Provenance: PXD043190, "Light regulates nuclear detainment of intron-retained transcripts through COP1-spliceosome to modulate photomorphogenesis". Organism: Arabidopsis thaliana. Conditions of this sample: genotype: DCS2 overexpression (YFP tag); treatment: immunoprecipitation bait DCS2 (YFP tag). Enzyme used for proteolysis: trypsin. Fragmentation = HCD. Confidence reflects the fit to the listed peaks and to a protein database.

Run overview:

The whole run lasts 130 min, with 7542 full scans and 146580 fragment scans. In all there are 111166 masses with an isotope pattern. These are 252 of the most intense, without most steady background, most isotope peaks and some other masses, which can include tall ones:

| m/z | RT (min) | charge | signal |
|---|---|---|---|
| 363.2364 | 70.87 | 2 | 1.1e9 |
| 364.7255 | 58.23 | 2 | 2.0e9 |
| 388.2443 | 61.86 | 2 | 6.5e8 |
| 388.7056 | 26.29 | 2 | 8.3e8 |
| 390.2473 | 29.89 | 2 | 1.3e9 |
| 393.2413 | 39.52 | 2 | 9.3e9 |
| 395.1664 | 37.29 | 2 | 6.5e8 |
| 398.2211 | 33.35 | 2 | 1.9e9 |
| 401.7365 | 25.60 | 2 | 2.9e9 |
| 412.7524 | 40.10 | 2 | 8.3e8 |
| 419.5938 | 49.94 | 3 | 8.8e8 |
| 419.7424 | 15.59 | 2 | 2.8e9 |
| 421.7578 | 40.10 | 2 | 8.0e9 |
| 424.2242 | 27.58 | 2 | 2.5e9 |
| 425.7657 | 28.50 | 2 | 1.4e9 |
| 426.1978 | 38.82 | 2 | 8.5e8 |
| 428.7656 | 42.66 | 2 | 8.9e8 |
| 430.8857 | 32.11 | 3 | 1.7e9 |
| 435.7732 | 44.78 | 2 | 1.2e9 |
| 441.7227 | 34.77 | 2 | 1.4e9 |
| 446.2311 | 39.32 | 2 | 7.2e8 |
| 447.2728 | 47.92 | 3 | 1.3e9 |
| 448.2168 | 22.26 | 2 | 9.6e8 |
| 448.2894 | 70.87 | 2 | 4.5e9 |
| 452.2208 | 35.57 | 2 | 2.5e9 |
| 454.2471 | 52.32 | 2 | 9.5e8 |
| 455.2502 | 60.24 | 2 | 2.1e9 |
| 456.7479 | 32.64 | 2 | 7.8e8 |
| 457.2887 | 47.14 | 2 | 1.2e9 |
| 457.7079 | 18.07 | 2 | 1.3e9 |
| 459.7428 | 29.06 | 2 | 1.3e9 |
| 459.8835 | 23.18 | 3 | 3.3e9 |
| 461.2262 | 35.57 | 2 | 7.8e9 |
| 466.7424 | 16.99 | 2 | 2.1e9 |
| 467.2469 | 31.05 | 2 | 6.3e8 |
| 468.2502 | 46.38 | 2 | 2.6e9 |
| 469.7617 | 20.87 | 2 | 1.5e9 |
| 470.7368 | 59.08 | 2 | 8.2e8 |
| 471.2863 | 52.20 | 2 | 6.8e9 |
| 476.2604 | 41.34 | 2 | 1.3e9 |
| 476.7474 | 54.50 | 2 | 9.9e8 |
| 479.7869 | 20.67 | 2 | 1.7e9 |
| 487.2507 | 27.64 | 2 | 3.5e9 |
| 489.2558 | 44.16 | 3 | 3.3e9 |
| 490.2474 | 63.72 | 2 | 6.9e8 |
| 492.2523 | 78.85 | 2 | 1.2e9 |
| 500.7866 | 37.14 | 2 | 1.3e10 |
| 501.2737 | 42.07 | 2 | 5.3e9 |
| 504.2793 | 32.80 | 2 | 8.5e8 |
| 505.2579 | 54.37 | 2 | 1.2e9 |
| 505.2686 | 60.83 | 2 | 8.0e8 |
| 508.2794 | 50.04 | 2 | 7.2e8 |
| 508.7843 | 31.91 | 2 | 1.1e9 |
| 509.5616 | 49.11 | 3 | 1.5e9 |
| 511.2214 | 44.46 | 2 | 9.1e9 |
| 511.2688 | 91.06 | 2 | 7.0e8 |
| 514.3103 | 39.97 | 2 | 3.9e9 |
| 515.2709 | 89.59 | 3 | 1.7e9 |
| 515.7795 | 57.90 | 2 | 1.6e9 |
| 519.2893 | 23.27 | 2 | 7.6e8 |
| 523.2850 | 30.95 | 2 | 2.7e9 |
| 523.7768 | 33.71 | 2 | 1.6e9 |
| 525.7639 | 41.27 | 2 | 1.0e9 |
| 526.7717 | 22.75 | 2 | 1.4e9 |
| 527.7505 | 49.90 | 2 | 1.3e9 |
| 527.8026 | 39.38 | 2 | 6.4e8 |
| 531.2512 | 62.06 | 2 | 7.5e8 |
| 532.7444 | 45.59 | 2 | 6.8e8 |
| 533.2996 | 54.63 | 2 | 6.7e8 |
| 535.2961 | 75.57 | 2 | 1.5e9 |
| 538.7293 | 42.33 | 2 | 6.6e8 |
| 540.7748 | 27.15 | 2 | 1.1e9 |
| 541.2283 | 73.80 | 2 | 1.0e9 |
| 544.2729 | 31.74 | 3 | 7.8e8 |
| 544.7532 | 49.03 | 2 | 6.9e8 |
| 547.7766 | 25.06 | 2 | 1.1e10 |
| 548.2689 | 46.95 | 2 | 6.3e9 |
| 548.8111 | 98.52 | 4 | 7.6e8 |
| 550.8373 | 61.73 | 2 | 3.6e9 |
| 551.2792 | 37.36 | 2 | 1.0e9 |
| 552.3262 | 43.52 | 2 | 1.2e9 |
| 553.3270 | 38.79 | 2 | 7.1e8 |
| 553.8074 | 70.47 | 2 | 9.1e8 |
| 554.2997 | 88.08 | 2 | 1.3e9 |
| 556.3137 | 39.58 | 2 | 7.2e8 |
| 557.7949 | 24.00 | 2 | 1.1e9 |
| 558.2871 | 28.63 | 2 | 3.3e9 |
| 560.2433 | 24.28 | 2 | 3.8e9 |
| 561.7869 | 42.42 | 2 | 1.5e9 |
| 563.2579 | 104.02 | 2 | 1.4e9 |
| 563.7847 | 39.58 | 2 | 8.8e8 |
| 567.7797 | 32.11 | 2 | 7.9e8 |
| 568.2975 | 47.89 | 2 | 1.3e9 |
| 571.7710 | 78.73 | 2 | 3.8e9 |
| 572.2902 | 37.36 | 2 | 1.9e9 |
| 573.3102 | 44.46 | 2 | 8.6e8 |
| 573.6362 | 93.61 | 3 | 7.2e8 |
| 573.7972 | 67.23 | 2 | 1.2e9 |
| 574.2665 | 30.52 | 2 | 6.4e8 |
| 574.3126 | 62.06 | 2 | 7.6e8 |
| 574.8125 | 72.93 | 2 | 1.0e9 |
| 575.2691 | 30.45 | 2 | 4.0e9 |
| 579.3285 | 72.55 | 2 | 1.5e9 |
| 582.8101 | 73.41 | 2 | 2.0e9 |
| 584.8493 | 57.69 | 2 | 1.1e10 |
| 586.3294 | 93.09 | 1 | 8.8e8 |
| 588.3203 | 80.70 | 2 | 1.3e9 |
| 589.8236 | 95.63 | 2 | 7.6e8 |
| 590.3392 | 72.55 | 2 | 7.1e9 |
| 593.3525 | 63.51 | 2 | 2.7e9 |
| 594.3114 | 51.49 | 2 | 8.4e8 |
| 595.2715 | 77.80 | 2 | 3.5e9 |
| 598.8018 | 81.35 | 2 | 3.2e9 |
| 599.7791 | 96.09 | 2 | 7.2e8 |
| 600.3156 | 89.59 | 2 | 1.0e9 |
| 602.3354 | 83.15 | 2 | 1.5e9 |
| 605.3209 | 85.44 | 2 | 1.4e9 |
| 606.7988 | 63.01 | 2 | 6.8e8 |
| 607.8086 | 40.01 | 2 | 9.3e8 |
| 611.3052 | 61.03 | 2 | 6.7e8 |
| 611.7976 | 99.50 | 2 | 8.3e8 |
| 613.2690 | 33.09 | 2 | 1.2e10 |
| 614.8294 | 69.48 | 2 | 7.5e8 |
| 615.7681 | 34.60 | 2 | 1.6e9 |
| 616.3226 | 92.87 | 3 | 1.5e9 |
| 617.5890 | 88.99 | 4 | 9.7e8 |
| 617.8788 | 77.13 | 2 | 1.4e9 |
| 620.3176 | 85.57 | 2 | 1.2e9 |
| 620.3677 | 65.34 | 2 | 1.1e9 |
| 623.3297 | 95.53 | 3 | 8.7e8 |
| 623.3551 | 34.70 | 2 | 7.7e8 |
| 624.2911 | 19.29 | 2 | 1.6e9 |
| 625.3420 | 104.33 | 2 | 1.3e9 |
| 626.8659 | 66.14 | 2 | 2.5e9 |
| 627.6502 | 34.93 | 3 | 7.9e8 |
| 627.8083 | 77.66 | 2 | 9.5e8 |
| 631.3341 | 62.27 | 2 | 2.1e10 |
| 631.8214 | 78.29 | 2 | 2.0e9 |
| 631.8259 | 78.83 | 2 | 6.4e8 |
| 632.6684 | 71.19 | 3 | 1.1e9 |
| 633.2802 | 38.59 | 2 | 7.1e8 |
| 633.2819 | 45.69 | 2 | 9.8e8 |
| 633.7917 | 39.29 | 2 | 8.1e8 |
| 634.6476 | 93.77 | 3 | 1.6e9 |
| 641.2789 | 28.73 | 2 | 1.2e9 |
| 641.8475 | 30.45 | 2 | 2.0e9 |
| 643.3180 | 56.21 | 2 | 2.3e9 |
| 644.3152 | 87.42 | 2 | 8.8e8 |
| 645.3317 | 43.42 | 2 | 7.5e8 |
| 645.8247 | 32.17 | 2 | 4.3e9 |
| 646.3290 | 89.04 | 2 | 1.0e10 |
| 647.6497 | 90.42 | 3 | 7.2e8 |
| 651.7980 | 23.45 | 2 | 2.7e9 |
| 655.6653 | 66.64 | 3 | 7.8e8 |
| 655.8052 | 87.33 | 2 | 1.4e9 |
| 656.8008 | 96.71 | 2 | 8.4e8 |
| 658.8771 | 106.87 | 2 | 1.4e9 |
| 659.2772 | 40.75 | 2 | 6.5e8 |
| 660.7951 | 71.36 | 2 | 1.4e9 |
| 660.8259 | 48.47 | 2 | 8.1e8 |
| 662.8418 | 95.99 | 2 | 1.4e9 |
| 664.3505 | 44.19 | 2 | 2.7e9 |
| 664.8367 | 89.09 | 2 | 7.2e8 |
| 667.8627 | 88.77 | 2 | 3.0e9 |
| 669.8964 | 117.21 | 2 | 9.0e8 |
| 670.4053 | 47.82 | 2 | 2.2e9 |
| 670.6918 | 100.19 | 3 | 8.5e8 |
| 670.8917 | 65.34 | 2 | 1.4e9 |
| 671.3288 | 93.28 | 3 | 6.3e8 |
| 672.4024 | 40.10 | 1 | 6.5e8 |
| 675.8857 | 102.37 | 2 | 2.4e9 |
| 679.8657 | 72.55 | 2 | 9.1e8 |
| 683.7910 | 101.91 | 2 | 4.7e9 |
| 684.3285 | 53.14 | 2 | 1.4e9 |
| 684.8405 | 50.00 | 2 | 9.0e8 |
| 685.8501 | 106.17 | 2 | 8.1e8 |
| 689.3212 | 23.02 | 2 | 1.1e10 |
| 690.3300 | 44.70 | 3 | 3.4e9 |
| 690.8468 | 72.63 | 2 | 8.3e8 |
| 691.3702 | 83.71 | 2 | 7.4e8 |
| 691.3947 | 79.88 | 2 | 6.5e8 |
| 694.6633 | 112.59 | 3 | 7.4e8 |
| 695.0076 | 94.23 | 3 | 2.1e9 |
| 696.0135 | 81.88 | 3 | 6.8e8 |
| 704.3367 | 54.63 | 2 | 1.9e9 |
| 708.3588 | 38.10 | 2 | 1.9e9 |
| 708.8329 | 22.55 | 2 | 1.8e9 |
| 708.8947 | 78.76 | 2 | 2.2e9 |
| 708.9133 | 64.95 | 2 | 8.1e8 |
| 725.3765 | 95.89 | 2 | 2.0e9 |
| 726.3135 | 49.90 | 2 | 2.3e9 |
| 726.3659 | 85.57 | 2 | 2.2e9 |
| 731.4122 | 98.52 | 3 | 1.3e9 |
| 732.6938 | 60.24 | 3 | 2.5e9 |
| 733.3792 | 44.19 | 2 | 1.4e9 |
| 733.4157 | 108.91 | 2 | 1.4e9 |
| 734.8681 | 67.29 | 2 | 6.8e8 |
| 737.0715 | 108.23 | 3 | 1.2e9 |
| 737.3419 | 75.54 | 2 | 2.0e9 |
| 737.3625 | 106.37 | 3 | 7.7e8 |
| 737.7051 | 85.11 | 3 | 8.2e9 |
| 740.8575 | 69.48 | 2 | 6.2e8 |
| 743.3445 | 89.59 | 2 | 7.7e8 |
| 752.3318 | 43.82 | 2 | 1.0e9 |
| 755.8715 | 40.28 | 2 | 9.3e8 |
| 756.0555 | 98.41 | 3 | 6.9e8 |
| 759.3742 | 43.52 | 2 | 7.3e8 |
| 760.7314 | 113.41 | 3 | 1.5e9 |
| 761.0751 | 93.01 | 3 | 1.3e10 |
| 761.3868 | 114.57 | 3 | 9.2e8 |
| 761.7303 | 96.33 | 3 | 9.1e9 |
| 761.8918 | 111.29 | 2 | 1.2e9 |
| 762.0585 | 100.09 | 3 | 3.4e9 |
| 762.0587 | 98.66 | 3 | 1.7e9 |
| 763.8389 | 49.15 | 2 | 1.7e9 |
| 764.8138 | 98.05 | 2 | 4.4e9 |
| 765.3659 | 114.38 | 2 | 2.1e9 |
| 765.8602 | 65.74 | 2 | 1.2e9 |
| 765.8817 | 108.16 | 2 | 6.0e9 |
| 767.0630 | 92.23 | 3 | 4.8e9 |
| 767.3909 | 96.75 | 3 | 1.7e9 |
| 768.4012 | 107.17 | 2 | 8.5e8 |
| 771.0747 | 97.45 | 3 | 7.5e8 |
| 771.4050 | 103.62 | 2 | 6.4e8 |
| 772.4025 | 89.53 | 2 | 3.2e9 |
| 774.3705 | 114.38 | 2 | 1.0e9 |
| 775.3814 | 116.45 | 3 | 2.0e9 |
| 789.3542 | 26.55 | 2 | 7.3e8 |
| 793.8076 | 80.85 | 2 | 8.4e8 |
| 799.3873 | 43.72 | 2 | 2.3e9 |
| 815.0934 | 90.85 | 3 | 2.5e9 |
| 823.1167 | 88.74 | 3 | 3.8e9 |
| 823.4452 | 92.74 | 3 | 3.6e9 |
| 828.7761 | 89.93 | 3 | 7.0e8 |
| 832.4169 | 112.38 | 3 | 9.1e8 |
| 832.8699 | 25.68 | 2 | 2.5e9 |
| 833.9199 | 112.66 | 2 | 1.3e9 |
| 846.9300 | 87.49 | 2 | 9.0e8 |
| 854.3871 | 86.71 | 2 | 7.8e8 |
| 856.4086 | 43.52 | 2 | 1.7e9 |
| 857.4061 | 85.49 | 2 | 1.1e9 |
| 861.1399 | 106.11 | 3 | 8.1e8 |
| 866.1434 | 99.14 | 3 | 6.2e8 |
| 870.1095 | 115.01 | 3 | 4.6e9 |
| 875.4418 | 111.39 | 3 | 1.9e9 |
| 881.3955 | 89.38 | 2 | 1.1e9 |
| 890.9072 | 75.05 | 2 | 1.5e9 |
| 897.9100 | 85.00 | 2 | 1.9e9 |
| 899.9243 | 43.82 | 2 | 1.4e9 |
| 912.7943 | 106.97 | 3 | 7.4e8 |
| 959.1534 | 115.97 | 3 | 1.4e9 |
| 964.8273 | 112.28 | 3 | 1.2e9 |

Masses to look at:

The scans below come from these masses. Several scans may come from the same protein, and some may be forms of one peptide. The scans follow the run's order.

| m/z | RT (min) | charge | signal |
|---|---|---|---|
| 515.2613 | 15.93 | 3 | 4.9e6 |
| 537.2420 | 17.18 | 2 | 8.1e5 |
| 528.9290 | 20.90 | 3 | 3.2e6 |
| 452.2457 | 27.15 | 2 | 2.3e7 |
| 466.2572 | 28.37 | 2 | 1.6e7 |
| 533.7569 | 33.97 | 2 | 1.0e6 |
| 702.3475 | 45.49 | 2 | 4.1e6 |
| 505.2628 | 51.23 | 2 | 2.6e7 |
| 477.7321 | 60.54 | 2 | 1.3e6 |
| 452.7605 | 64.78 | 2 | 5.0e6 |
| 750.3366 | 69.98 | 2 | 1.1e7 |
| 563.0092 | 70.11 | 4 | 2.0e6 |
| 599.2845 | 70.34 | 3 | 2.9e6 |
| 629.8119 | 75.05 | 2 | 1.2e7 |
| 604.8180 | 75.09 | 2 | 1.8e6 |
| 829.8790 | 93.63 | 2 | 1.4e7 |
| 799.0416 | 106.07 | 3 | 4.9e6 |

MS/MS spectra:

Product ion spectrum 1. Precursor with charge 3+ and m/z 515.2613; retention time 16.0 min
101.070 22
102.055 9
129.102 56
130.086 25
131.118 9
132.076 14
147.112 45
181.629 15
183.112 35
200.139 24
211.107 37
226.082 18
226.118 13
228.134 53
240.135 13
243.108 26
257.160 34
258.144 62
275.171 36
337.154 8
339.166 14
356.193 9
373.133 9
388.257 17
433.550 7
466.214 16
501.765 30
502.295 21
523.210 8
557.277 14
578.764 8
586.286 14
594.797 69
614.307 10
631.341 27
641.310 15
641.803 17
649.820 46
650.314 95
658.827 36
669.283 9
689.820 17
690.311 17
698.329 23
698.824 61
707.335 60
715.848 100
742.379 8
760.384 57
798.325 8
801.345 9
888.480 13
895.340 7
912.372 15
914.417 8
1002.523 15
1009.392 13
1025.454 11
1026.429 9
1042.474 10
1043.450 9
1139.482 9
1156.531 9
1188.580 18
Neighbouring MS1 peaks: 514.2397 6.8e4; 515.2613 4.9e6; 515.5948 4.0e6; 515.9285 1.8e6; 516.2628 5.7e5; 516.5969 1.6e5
Assigned peaks:
m/z 147.112: y1+
m/z 275.171: y2+
m/z 388.257: y3+
m/z 502.295: y4+
m/z 631.341: y5+
m/z 760.384: y6+
m/z 888.480: y7+
m/z 1002.523: y8+
m/z 501.765: y8++
m/z 1188.580: y10+
m/z 594.797: y10++
m/z 658.827: y11++
m/z 715.848: y12++
m/z 228.134: b2+
m/z 356.193: b3+
m/z 1042.474: b9+
m/z 1156.531: b10+
m/z 578.764: b10++
m/z 129.102: y1-H2O+
m/z 130.086: y1-NH3+
m/z 257.160: y2-H2O+
m/z 258.144: y2-NH3+
m/z 742.379: y6-H2O+
m/z 557.277: y9-H2O++
m/z 586.286: y10-NH3++
m/z 649.820: y11-H2O++
m/z 650.314: y11-NH3++
m/z 707.335: y12-NH3++
m/z 211.107: b2-NH3+
m/z 339.166: b3-NH3+
m/z 1025.454: b9-NH3+
m/z 200.139: a2+
m/z 243.108: int NQ
m/z 373.133: int EEN
m/z 101.070: imm Q
m/z 102.055: imm E
Match: LNQGENKEENIQK
Probability correct: 99%
Lower-ranked matches: n/a

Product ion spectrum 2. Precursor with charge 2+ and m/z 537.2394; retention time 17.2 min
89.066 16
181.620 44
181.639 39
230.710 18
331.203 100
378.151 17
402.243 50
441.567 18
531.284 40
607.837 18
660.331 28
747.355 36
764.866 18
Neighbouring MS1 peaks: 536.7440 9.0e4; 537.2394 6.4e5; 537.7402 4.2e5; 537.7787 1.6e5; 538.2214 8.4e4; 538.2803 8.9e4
Assigned peaks:
m/z 331.203: y3+
m/z 402.243: y4+
m/z 531.284: y5+
m/z 660.331: y6+
m/z 747.355: y7+
Match: (pyro)-QASGSEEAPSK
Probability correct: 99%
Lower-ranked matches: n/a

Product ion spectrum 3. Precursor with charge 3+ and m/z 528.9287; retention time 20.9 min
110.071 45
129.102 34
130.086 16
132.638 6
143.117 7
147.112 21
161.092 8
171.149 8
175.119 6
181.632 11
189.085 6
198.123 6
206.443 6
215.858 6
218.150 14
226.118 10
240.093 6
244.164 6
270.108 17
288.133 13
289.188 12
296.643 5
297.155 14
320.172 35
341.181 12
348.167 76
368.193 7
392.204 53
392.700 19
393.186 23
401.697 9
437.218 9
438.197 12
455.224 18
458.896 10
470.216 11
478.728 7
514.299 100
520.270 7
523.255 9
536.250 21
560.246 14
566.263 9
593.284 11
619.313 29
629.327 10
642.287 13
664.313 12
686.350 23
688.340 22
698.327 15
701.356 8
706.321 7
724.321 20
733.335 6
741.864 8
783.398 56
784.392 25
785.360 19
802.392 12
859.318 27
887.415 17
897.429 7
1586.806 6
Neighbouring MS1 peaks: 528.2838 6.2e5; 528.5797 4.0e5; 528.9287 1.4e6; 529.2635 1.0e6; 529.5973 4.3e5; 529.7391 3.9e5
Assigned peaks:
m/z 147.112: y1+
m/z 218.150: y2+
m/z 289.188: y3+
m/z 514.299: y5+
m/z 629.327: y6+
m/z 686.350: y7+
m/z 783.398: y8+
m/z 392.204: y8++
m/z 897.429: y9+
m/z 619.313: y12++
m/z 458.896: y13+++
m/z 348.167: b3+
m/z 560.246: b5+
m/z 688.340: b6+
m/z 802.392: b7+
m/z 401.697: b7++
m/z 478.728: b9++
m/z 536.250: b10++
m/z 129.102: y1-H2O+
m/z 130.086: y1-NH3+
m/z 785.360: b7-NH3+
m/z 393.186: b7-NH3++
m/z 470.216: b9-NH3++
m/z 320.172: a3+
m/z 523.255: parent-NH3+++
m/z 198.123: int PQ-CO
m/z 226.118: int PQ
m/z 270.108: int PGD
m/z 297.155: int PQA
m/z 341.181: int PDK
m/z 368.193: int PQAA
m/z 455.224: int PDKN
m/z 110.071: imm H
Match: (pyro)-QVHPDKNPGDPQAAK
Probability correct: 99%
Lower-ranked matches: n/a

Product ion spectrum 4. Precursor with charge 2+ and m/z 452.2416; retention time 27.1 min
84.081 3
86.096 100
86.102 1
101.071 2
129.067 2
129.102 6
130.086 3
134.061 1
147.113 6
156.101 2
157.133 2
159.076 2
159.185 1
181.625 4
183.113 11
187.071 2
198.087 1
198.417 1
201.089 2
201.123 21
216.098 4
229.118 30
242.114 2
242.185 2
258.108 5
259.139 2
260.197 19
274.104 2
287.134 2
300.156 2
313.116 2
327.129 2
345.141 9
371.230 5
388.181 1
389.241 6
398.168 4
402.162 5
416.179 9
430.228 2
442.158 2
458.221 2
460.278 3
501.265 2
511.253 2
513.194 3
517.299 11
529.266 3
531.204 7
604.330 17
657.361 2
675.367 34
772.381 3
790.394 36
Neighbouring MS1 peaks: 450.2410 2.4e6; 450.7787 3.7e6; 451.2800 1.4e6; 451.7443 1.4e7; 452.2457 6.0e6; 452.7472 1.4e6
Assigned peaks:
m/z 147.113: y1+
m/z 260.197: y2+
m/z 389.241: y3+
m/z 460.278: y4+
m/z 517.299: y5+
m/z 604.330: y6+
m/z 675.367: y7+
m/z 790.394: y8+
m/z 229.118: b2+
m/z 300.156: b3+
m/z 129.102: y1-H2O+
m/z 130.086: y1-NH3+
m/z 242.185: y2-H2O+
m/z 371.230: y3-H2O+
m/z 657.361: y7-H2O+
m/z 772.381: y8-H2O+
m/z 201.123: a2+
m/z 101.071: int GA-CO
m/z 129.067: int GA
m/z 159.076: int AS
m/z 187.071: int DA
m/z 198.087: int ASG-H2O
m/z 201.089: int AE
m/z 216.098: int ASG
m/z 258.108: int GAE
m/z 274.104: int DAS
m/z 287.134: int ASGA
m/z 345.141: int SGAE
m/z 84.081: imm K-NH3
m/z 86.096: imm L/I
Match: IDASGAEIK
Probability correct: 99%
Lower-ranked matches: n/a

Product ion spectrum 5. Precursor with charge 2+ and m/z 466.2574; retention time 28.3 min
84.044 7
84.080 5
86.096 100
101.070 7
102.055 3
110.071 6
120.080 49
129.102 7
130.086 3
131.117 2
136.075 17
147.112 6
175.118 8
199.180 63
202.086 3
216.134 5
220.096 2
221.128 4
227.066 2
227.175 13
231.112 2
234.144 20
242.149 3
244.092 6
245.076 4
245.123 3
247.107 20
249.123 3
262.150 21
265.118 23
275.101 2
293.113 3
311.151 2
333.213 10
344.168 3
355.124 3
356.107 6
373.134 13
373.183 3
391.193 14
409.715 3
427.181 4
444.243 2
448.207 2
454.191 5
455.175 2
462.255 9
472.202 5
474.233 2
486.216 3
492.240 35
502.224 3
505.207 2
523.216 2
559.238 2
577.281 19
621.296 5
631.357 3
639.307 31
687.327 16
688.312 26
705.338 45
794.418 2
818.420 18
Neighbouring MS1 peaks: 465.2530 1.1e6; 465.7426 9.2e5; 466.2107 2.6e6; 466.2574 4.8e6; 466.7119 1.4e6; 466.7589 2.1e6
Assigned peaks:
m/z 147.112: y1+
m/z 234.144: y2+
m/z 333.213: y3+
m/z 462.255: y4+
m/z 577.281: y5+
m/z 705.338: y6+
m/z 818.420: y7+
m/z 409.715: y7++
m/z 227.175: b2+
m/z 129.102: y1-H2O+
m/z 130.086: y1-NH3+
m/z 216.134: y2-H2O+
m/z 444.243: y4-H2O+
m/z 687.327: y6-H2O+
m/z 688.312: y6-NH3+
m/z 344.168: y6-H2O++
m/z 199.180: a2+
m/z 227.066: int DE-H2O
m/z 242.149: int LQ
m/z 244.092: int QD
m/z 245.076: int DE
m/z 355.124: int QDE-H2O
m/z 373.134: int QDE
m/z 472.202: int QDEV
m/z 486.216: int LQDE
m/z 84.044: imm E-H2O
m/z 84.080: imm K-NH3
m/z 86.096: imm L/I
m/z 101.070: imm Q
m/z 102.055: imm E
Match: LLQDEVSK
Probability correct: 99%
Lower-ranked matches: n/a

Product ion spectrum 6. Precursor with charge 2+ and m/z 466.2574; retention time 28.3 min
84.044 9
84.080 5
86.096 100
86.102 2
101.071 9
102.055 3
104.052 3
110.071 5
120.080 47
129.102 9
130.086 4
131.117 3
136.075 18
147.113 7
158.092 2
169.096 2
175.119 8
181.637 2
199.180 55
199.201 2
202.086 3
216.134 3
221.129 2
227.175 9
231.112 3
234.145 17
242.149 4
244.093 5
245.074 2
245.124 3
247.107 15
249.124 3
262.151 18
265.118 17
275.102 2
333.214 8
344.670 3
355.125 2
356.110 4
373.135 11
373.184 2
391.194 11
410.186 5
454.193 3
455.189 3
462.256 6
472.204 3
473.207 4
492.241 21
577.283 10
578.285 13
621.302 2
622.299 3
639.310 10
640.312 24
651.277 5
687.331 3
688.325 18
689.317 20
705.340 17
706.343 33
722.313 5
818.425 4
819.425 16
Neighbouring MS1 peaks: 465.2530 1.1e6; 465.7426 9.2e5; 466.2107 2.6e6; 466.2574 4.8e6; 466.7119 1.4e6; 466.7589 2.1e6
The same precursor as scan 5 and at about the same time. Shared peaks include scan 5's b2+, y1+, y2+, y3+, y4+, y5+, y6+ and y7+.
Assigned peaks:
m/z 147.113: y1+
m/z 234.145: y2+
m/z 333.214: y3+
m/z 462.256: y4+
m/z 577.283: y5+
m/z 705.340: y6+
m/z 818.425: y7+
m/z 227.175: b2+
m/z 129.102: y1-H2O+
m/z 130.086: y1-NH3+
m/z 216.134: y2-H2O+
m/z 687.331: y6-H2O+
m/z 199.180: a2+
m/z 355.125: int QDE-H2O
m/z 373.135: int QDE
m/z 472.204: int QDEV
m/z 84.044: imm E-H2O
m/z 84.080: imm K-NH3
m/z 86.096: imm L/I
m/z 101.071: imm Q
m/z 102.055: imm E
Match: LLQDEVSK
Probability correct: 99%
Lower-ranked matches: n/a

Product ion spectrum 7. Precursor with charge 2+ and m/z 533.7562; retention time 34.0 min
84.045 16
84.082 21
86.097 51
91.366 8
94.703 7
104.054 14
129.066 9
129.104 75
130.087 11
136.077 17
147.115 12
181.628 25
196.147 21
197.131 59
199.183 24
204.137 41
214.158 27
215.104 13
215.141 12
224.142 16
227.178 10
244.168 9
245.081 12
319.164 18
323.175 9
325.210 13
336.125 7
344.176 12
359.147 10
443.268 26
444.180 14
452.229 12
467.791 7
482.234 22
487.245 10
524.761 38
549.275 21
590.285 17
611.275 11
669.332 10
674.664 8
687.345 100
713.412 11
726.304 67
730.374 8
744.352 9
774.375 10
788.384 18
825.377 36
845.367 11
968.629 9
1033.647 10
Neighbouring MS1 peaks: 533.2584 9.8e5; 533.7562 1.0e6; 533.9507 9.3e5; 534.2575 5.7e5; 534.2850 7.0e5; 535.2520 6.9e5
Assigned peaks:
m/z 147.115: y1+
m/z 204.137: y2+
m/z 319.164: y3+
m/z 482.234: y4+
m/z 611.275: y5+
m/z 726.304: y6+
m/z 825.377: y7+
m/z 129.104: y1-H2O+
m/z 130.087: y1-NH3+
m/z 224.142: b2-H2O+
m/z 214.158: a2+
m/z 524.761: parent-H2O++
m/z 336.125: int YDG
m/z 84.045: imm E-H2O
m/z 84.082: imm K-NH3
m/z 86.097: imm L/I
m/z 136.077: imm Y
Match: QLVDEYDGK
Probability correct: 99%
Lower-ranked matches: n/a

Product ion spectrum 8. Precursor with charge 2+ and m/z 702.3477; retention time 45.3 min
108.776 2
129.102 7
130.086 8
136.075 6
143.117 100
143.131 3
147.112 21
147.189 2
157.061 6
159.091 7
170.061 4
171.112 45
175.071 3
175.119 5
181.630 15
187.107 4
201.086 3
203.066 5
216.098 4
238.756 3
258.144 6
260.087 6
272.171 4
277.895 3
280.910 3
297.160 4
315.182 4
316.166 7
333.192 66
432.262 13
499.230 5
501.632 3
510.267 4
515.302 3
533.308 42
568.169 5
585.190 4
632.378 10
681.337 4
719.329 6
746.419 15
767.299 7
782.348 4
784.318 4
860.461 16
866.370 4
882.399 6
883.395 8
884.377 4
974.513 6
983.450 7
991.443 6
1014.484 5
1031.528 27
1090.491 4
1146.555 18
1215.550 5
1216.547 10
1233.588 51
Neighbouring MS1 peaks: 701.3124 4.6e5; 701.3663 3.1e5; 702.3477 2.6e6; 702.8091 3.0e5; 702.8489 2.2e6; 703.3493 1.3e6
Assigned peaks:
m/z 147.112: y1+
m/z 333.192: y2+
m/z 432.262: y3+
m/z 533.308: y4+
m/z 632.378: y5+
m/z 746.419: y6+
m/z 860.461: y7+
m/z 974.513: y8+
m/z 1031.528: y9+
m/z 1146.555: y10+
m/z 1233.588: y11+
m/z 171.112: b2+
m/z 258.144: b3+
m/z 129.102: y1-H2O+
m/z 130.086: y1-NH3+
m/z 315.182: y2-H2O+
m/z 316.166: y2-NH3+
m/z 515.302: y4-H2O+
m/z 1216.547: y11-NH3+
m/z 143.117: a2+
m/z 175.071: int SD-CO
m/z 187.107: int VS
m/z 203.066: int SD
m/z 260.087: int SDG
m/z 159.091: imm W
Match: AVSDGNNNVTVWK
Probability correct: 99%
Lower-ranked matches: n/a

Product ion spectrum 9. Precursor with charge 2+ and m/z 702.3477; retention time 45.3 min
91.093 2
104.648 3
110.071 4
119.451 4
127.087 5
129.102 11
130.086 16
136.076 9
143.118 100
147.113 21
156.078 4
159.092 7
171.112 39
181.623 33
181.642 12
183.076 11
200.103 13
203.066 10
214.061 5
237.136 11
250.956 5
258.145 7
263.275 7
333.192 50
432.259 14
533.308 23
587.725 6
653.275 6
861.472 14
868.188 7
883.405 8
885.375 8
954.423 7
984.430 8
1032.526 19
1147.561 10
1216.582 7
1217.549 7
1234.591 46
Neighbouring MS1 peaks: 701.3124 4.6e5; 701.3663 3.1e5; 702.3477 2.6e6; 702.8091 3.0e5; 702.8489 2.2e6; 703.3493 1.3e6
The same precursor as scan 8 and at about the same time. Recurring here: that scan's b2+, b3+, y1+, y2+, y3+ and y4+.
Assigned peaks:
m/z 147.113: y1+
m/z 333.192: y2+
m/z 432.259: y3+
m/z 533.308: y4+
m/z 171.112: b2+
m/z 258.145: b3+
m/z 129.102: y1-H2O+
m/z 130.086: y1-NH3+
m/z 954.423: b10-H2O+
m/z 143.118: a2+
m/z 203.066: int SD
m/z 159.092: imm W
Match: AVSDGNNNVTVWK
Probability correct: 99%
Lower-ranked matches: n/a

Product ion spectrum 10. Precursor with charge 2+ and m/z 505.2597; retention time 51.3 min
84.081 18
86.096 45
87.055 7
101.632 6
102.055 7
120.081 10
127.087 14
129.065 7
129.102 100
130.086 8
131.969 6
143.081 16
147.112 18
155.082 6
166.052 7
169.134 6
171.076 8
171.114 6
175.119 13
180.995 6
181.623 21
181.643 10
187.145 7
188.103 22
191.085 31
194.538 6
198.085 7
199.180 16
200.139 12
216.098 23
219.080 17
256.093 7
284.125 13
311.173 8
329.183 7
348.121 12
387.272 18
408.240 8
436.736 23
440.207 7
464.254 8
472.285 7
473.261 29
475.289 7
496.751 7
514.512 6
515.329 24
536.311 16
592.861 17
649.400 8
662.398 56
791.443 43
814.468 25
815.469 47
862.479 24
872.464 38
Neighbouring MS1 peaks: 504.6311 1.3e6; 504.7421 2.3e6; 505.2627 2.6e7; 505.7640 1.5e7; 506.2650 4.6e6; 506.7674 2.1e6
Assigned peaks:
m/z 175.119: y1+
m/z 387.272: y3+
m/z 515.329: y4+
m/z 662.398: y5+
m/z 791.443: y6+
m/z 862.479: y7+
m/z 219.080: b2+
m/z 348.121: b3+
m/z 155.082: b2-CH4SO+
m/z 284.125: b3-CH4SO+
m/z 191.085: a2+
m/z 473.261: parent-CH4SO++
m/z 496.751: parent-NH3++
m/z 86.096: imm L/I
m/z 102.055: imm E
m/z 120.081: imm F
Match: M(ox)AEFQVLR
Probability correct: 99%
Lower-ranked matches: n/a

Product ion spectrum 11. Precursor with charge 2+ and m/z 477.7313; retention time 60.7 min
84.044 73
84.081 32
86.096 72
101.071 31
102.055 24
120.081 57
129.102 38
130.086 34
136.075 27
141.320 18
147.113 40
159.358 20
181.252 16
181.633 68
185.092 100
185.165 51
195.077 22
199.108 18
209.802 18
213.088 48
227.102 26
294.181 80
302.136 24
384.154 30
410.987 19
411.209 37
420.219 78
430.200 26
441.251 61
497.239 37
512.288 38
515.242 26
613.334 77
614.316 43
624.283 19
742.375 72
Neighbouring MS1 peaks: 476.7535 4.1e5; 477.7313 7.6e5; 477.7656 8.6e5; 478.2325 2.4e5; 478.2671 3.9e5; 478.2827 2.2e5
Assigned peaks:
m/z 147.113: y1+
m/z 294.181: y2+
m/z 441.251: y3+
m/z 512.288: y4+
m/z 613.334: y5+
m/z 742.375: y6+
m/z 420.219: y7++
m/z 213.088: b2+
m/z 129.102: y1-H2O+
m/z 130.086: y1-NH3+
m/z 411.209: y7-H2O++
m/z 195.077: b2-H2O+
m/z 185.092: a2+
m/z 199.108: int PE-CO
m/z 227.102: int PE
m/z 302.136: int ETA
m/z 84.044: imm E-H2O
m/z 84.081: imm K-NH3
m/z 102.055: imm E
m/z 120.081: imm F
Match: DPETAFFK
Probability correct: 99%
Lower-ranked matches: n/a

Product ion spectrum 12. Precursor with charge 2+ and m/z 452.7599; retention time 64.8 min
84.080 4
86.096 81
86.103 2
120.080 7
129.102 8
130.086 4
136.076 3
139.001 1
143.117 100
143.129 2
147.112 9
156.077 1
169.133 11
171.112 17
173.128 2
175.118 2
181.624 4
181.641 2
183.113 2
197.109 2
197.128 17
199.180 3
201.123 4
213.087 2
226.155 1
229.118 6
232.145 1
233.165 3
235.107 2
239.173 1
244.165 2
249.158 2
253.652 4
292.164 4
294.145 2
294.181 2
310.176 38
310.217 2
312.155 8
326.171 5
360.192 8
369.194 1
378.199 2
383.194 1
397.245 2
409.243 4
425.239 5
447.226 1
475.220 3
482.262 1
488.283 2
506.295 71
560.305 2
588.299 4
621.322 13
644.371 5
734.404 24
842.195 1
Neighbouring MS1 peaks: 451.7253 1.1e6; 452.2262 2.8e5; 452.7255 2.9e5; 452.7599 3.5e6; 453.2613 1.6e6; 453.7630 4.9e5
Assigned peaks:
m/z 147.112: y1+
m/z 310.176: y2+
m/z 409.243: y3+
m/z 506.295: y4+
m/z 253.652: y4++
m/z 621.322: y5+
m/z 734.404: y6+
m/z 171.112: b2+
m/z 129.102: y1-H2O+
m/z 130.086: y1-NH3+
m/z 292.164: y2-H2O+
m/z 488.283: y4-H2O+
m/z 143.117: a2+
m/z 169.133: int PV-CO
m/z 197.128: int PV
m/z 201.123: int LD-CO
m/z 213.087: int DP
m/z 229.118: int LD
m/z 312.155: int DPV
m/z 326.171: int LDP
m/z 360.192: int PVY
m/z 425.239: int LDPV
m/z 475.220: int DPVY
m/z 84.080: imm K-NH3
m/z 86.096: imm L/I
m/z 136.076: imm Y
Match: GLLDPVYK
Probability correct: 99%
Lower-ranked matches: n/a

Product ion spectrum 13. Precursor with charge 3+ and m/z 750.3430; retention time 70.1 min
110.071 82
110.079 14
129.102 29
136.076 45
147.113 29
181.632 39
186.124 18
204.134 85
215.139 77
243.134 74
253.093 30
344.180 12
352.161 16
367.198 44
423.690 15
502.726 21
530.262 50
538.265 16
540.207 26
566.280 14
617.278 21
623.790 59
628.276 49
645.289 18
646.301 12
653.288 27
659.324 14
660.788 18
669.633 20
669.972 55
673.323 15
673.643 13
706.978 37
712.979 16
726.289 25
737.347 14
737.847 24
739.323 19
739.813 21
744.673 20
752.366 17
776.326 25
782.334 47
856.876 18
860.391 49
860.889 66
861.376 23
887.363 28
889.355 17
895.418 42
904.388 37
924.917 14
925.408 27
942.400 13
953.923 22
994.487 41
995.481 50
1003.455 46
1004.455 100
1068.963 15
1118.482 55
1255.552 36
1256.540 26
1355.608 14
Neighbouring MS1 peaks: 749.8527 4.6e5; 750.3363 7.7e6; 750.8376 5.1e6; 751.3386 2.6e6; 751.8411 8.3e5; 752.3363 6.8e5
Assigned peaks:
m/z 147.113: y1+
m/z 204.134: y2+
m/z 367.198: y3+
m/z 530.262: y4+
m/z 645.289: y5+
m/z 776.326: y6+
m/z 904.388: y7+
m/z 1003.455: y8+
m/z 1118.482: y9+
m/z 1255.552: y10+
m/z 628.276: y10++
m/z 924.917: y15++
m/z 669.633: y17+++
m/z 243.134: b2+
m/z 344.180: b3+
m/z 538.265: b5+
m/z 782.334: b7+
m/z 895.418: b8+
m/z 994.487: b9+
m/z 566.280: b10++
m/z 623.790: b11++
m/z 673.323: b12++
m/z 737.347: b13++
m/z 860.391: b15++
m/z 129.102: y1-H2O+
m/z 186.124: y2-H2O+
m/z 887.363: y7-NH3+
m/z 215.139: a2+
m/z 744.673: parent-NH3+++
m/z 253.093: int HD
m/z 352.161: int VHD
m/z 110.071: imm H
m/z 136.076: imm Y
m/z 737.847: b13++ M+1
m/z 860.889: b15++ M+1
Match: IETGHEDIVHDVQMDYYGK
Probability correct: 99%
Lower-ranked matches: n/a

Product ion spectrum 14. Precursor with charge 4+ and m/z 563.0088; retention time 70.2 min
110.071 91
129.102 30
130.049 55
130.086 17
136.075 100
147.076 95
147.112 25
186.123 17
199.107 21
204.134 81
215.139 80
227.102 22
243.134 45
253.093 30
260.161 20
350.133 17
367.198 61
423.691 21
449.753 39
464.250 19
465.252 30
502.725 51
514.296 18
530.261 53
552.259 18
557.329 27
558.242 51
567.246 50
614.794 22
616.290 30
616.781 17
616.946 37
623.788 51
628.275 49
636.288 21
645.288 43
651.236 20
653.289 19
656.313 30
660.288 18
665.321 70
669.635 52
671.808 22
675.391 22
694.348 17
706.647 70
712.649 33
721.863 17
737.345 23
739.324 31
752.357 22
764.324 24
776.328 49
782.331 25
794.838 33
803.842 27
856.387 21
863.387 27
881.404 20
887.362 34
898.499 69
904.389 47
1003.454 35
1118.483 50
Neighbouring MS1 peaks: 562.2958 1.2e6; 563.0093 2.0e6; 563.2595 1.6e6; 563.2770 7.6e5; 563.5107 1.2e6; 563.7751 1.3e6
The same neutral mass as scan 13, in a different charge state and at about the same time. Shared peaks include scan 13's y4+, y5+, y6+, y7+, y8+, y9+, y10++ and y17+++.
Assigned peaks:
m/z 147.112: y1+
m/z 204.134: y2+
m/z 367.198: y3+
m/z 530.261: y4+
m/z 645.288: y5+
m/z 776.328: y6+
m/z 904.389: y7+
m/z 1003.454: y8+
m/z 1118.483: y9+
m/z 628.275: y10++
m/z 856.387: y14++
m/z 616.946: y15+++
m/z 669.635: y17+++
m/z 712.649: y18+++
m/z 243.134: b2+
m/z 782.331: b7+
m/z 623.788: b11++
m/z 737.345: b13++
m/z 129.102: y1-H2O+
m/z 130.086: y1-NH3+
m/z 186.123: y2-H2O+
m/z 887.362: y7-NH3+
m/z 764.324: b7-H2O+
m/z 215.139: a2+
m/z 253.093: int HD
m/z 110.071: imm H
m/z 136.075: imm Y
Match: IETGHEDIVHDVQMDYYGK
Probability correct: 98%
Lower-ranked matches: n/a

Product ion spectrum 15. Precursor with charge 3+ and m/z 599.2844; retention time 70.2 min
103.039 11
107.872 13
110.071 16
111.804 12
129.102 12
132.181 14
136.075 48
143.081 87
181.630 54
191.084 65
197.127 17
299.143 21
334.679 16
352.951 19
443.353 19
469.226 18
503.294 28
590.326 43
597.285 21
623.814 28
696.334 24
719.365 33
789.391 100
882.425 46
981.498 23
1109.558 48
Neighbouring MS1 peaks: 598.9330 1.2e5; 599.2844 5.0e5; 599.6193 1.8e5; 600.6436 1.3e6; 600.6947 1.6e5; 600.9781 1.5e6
Assigned peaks:
m/z 503.294: y5+
m/z 590.326: y6+
m/z 719.365: y7+
m/z 882.425: y8+
m/z 981.498: y9+
m/z 1109.558: y10+
m/z 623.814: y11++
m/z 789.391: y14++
m/z 191.084: a2+
m/z 110.071: imm H
m/z 136.075: imm Y
Match: SMPSFHQVYESGLGTR
Probability correct: 99%
Lower-ranked matches: n/a

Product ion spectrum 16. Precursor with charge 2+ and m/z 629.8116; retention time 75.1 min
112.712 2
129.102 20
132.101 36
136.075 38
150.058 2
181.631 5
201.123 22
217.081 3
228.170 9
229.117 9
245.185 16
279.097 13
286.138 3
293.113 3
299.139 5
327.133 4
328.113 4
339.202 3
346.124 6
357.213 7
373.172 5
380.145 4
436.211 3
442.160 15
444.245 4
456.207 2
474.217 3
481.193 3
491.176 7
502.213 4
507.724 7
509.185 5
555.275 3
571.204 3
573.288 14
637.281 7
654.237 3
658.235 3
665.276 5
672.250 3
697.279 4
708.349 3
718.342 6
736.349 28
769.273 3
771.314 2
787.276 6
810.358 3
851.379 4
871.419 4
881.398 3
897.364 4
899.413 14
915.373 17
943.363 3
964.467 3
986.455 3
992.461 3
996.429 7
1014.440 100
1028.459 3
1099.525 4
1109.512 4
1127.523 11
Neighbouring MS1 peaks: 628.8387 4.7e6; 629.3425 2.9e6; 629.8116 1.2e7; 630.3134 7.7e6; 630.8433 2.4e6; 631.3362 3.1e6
Assigned peaks:
m/z 132.101: y1+
m/z 245.185: y2+
m/z 228.170: b2+
m/z 357.213: b3+
m/z 444.245: b4+
m/z 573.288: b5+
m/z 736.349: b6+
m/z 899.413: b7+
m/z 1014.440: b8+
m/z 507.724: b8++
m/z 1127.523: b9+
m/z 339.202: b3-H2O+
m/z 555.275: b5-H2O+
m/z 718.342: b6-H2O+
m/z 881.398: b7-H2O+
m/z 996.429: b8-H2O+
m/z 1109.512: b9-H2O+
m/z 871.419: a7+
m/z 1099.525: a9+
m/z 201.123: int DI-CO
m/z 217.081: int ES
m/z 229.117: int DI
m/z 279.097: int YD
m/z 293.113: int EY
m/z 299.139: int YY-CO
m/z 327.133: int YY
m/z 328.113: int ESE-H2O
m/z 346.124: int ESE
m/z 380.145: int SEY
m/z 442.160: int YYD
m/z 474.217: int KESE
m/z 509.185: int ESEY
m/z 571.204: int EYYD
m/z 136.075: imm Y
Match: VKESEYYDIL
Probability correct: 99%
Lower-ranked matches: n/a

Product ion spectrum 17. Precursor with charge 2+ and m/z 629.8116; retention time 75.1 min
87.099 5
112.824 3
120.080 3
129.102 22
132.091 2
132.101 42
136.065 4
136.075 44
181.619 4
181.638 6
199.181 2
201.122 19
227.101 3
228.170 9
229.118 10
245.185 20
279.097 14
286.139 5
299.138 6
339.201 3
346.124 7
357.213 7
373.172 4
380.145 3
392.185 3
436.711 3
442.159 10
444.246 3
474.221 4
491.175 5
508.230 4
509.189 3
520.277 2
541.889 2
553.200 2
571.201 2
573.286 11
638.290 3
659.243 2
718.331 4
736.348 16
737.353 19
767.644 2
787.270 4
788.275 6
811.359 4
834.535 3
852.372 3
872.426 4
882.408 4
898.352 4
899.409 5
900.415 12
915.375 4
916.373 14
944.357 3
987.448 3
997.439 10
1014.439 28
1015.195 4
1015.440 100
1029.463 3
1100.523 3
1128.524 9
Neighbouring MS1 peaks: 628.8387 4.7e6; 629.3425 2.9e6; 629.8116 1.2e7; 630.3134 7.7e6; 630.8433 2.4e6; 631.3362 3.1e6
Same precursor as scan 16 and at about the same time. Recurring here: scan 16's b3+, b4+, b5+, b6+, b7+, b8+, y1+ and y2+.
Assigned peaks:
m/z 132.101: y1+
m/z 245.185: y2+
m/z 228.170: b2+
m/z 357.213: b3+
m/z 444.246: b4+
m/z 573.286: b5+
m/z 736.348: b6+
m/z 899.409: b7+
m/z 1014.439: b8+
m/z 339.201: b3-H2O+
m/z 718.331: b6-H2O+
m/z 346.124: int ESE
m/z 380.145: int SEY
m/z 442.159: int YYD
m/z 474.221: int KESE
m/z 509.189: int ESEY
m/z 571.201: int EYYD
m/z 136.075: imm Y
Match: VKESEYYDIL
Probability correct: 99%
Lower-ranked matches: n/a

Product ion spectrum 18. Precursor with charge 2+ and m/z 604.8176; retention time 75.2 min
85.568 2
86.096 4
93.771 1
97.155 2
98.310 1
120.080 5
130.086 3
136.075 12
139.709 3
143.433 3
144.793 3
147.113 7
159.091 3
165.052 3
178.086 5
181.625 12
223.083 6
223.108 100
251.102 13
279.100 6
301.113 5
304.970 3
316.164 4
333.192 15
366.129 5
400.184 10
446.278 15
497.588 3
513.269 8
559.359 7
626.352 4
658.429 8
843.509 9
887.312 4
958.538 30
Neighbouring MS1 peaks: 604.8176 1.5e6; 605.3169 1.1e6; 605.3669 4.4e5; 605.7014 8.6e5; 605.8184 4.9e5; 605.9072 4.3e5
Assigned peaks:
m/z 147.113: y1+
m/z 333.192: y2+
m/z 446.278: y3+
m/z 559.359: y4+
m/z 658.429: y5+
m/z 843.509: y7+
m/z 958.538: y8+
m/z 251.102: b2+
m/z 366.129: b3+
m/z 130.086: y1-NH3+
m/z 316.164: y2-NH3+
m/z 223.108: a2+
m/z 279.100: int YD
m/z 301.113: int DGQ
m/z 400.184: int DGQV
m/z 86.096: imm L/I
m/z 136.075: imm Y
m/z 159.091: imm W
Match: SYDGQVILWK
Probability correct: 99%
Lower-ranked matches: n/a

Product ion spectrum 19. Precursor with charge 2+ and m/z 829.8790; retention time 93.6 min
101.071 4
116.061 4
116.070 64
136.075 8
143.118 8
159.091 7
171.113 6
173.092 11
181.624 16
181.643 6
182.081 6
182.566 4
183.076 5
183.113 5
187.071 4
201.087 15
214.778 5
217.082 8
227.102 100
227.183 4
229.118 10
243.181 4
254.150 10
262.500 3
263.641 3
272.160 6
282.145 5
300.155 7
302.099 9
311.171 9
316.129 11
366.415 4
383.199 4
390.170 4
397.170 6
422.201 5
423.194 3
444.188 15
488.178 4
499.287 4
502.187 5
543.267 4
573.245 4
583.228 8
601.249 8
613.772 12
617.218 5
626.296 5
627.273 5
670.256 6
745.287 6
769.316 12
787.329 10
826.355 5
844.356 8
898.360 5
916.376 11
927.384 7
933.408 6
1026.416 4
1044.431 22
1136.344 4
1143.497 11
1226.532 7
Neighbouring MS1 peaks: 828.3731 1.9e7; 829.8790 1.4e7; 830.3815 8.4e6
Assigned peaks:
m/z 116.070: y1+
m/z 201.087: b2+
m/z 300.155: b3+
m/z 601.249: b6+
m/z 787.329: b7+
m/z 916.376: b8+
m/z 1044.431: b9+
m/z 1143.497: b10+
m/z 227.102: y2-H2O+
m/z 183.076: b2-H2O+
m/z 282.145: b3-H2O+
m/z 397.170: b4-H2O+
m/z 583.228: b6-H2O+
m/z 769.316: b7-H2O+
m/z 898.360: b8-H2O+
m/z 1026.416: b9-H2O+
m/z 1226.532: b11-H2O+
m/z 173.092: a2+
m/z 272.160: a3+
m/z 143.118: int AV-CO
m/z 171.113: int AV
m/z 187.071: int GE
m/z 229.118: int VE
m/z 302.099: int DGE
m/z 316.129: int EW
m/z 444.188: int WEQ
m/z 488.178: int DGEW
m/z 101.071: imm Q
m/z 159.091: imm W
Match: EAVDGEWEQVTAVEP
Probability correct: 99%
Lower-ranked matches: n/a

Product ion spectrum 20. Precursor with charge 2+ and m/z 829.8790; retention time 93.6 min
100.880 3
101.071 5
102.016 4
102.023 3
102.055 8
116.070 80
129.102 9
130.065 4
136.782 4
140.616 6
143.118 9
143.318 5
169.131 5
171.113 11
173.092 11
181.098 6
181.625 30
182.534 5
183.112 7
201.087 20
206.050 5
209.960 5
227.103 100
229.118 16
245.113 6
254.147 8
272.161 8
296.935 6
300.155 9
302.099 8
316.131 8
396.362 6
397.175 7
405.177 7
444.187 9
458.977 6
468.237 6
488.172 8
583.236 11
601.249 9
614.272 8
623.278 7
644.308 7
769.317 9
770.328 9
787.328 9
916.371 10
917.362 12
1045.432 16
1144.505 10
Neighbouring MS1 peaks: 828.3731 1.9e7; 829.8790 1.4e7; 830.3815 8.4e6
Same precursor as scan 19 and at about the same time. Recurring here: scan 19's b2+, b3+, b6+, b7+, b8+ and y1+.
Assigned peaks:
m/z 116.070: y1+
m/z 245.113: y2+
m/z 201.087: b2+
m/z 300.155: b3+
m/z 601.249: b6+
m/z 787.328: b7+
m/z 916.371: b8+
m/z 227.103: y2-H2O+
m/z 397.175: b4-H2O+
m/z 583.236: b6-H2O+
m/z 769.317: b7-H2O+
m/z 102.055: a1+
m/z 173.092: a2+
m/z 272.161: a3+
m/z 143.118: int AV-CO
m/z 171.113: int AV
m/z 229.118: int VE
m/z 302.099: int DGE
m/z 316.131: int EW
m/z 444.187: int WEQ
m/z 101.071: imm Q
Match: EAVDGEWEQVTAVEP
Probability correct: 99%
Lower-ranked matches: n/a

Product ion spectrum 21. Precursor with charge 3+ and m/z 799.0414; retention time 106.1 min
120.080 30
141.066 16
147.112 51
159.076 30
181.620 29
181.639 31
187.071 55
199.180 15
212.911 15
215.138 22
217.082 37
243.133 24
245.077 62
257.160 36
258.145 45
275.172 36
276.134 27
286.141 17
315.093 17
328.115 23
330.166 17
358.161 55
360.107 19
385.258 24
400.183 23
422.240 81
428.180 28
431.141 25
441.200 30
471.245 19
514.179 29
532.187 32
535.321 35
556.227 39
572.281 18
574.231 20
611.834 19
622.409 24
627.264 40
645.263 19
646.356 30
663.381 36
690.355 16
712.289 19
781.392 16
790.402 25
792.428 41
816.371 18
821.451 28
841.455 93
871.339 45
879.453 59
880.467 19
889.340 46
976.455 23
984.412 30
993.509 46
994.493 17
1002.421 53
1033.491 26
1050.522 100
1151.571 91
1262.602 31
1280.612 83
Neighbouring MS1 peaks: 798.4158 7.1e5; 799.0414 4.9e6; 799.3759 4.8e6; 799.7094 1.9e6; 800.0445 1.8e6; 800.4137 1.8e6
Assigned peaks:
m/z 147.112: y1+
m/z 275.172: y2+
m/z 422.240: y3+
m/z 535.321: y4+
m/z 663.381: y5+
m/z 792.428: y6+
m/z 879.453: y7+
m/z 993.509: y8+
m/z 1050.522: y9+
m/z 1151.571: y10+
m/z 1280.612: y11+
m/z 187.071: b2+
m/z 431.141: b4+
m/z 532.187: b5+
m/z 645.263: b6+
m/z 889.340: b8+
m/z 1002.421: b9+
m/z 257.160: y2-H2O+
m/z 258.145: y2-NH3+
m/z 646.356: y5-NH3+
m/z 1033.491: y9-NH3+
m/z 1262.602: y11-H2O+
m/z 514.179: b5-H2O+
m/z 627.264: b6-H2O+
m/z 871.339: b8-H2O+
m/z 984.412: b9-H2O+
m/z 159.076: a2+
m/z 215.138: int TI
m/z 217.082: int DT
m/z 243.133: int EL
m/z 245.077: int DE
m/z 276.134: int FQ
m/z 330.166: int DTI
m/z 358.161: int IDE
m/z 471.245: int IDEL
m/z 120.080: imm F
Match: ADEDTIDELIETGNSEQIFQK
Probability correct: 99%
Lower-ranked matches: n/a

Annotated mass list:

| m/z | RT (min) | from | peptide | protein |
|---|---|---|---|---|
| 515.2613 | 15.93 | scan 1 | LNQGENKEENIQK | hypothetical protein (A0A384LIF6) |
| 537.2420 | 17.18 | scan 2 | (pyro)-QASGSEEAPSK | Peptidyl-prolyl cis-trans isomerase (A0A178WE75) |
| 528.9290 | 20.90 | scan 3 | (pyro)-QVHPDKNPGDPQAAK | hypothetical protein (A0A384LIF6) |
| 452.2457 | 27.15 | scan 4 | IDASGAEIK | hypothetical protein (A0A384LIF6) |
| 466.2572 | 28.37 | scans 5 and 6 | LLQDEVSK | hypothetical protein (A0A384LIF6) |
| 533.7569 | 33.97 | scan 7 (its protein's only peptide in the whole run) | QLVDEYDGK | F21J9.22 (Q9FYK8) (rests on one peptide) |
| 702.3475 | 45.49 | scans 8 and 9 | AVSDGNNNVTVWK | SEC13B (or a close relative) |
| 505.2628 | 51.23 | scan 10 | M(ox)AEFQVLR | SYP132 |
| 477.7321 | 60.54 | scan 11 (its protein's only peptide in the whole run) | DPETAFFK | ATJ16 (rests on one peptide) |
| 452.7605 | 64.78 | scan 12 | GLLDPVYK | SEC13B |
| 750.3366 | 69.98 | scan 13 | IETGHEDIVHDVQMDYYGK | SEC13B |
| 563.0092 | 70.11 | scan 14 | IETGHEDIVHDVQMDYYGK | SEC13B |
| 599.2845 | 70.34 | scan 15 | SMPSFHQVYESGLGTR | Translation initiation factor eIF2B subunit gamma (Q1G3F7) |
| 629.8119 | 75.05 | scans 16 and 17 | VKESEYYDIL | hypothetical protein (A0A384LIF6) |
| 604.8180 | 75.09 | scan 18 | SYDGQVILWK | SEC13B |
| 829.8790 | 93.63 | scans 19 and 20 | EAVDGEWEQVTAVEP | SEC13B |
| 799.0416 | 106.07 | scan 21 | ADEDTIDELIETGNSEQIFQK | SYP132 |

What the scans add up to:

- Scans 1, 3, 4, 5, 6, 16 and 17: 5 peptides of hypothetical protein (At4g39150, A0A384LIF6). These scans cover residues 2-11, 15-23, 32-46 and 235-255 of its 345 residues.
- Scans 8, 9, 12, 13, 14, 18, 19 and 20: 5 peptides of Protein transport protein SEC13 homolog B (SEC13B, O64740). These scans cover residues 6-24, 77-86, 171-178 and 275-302 of its 302 residues. 1 of the peptides could also come from a close relative.
- Scans 10 and 21: 2 peptides of Syntaxin-132 (SYP132, Q8VZU2). These scans cover residues 140-147 and 170-190 of its 304 residues.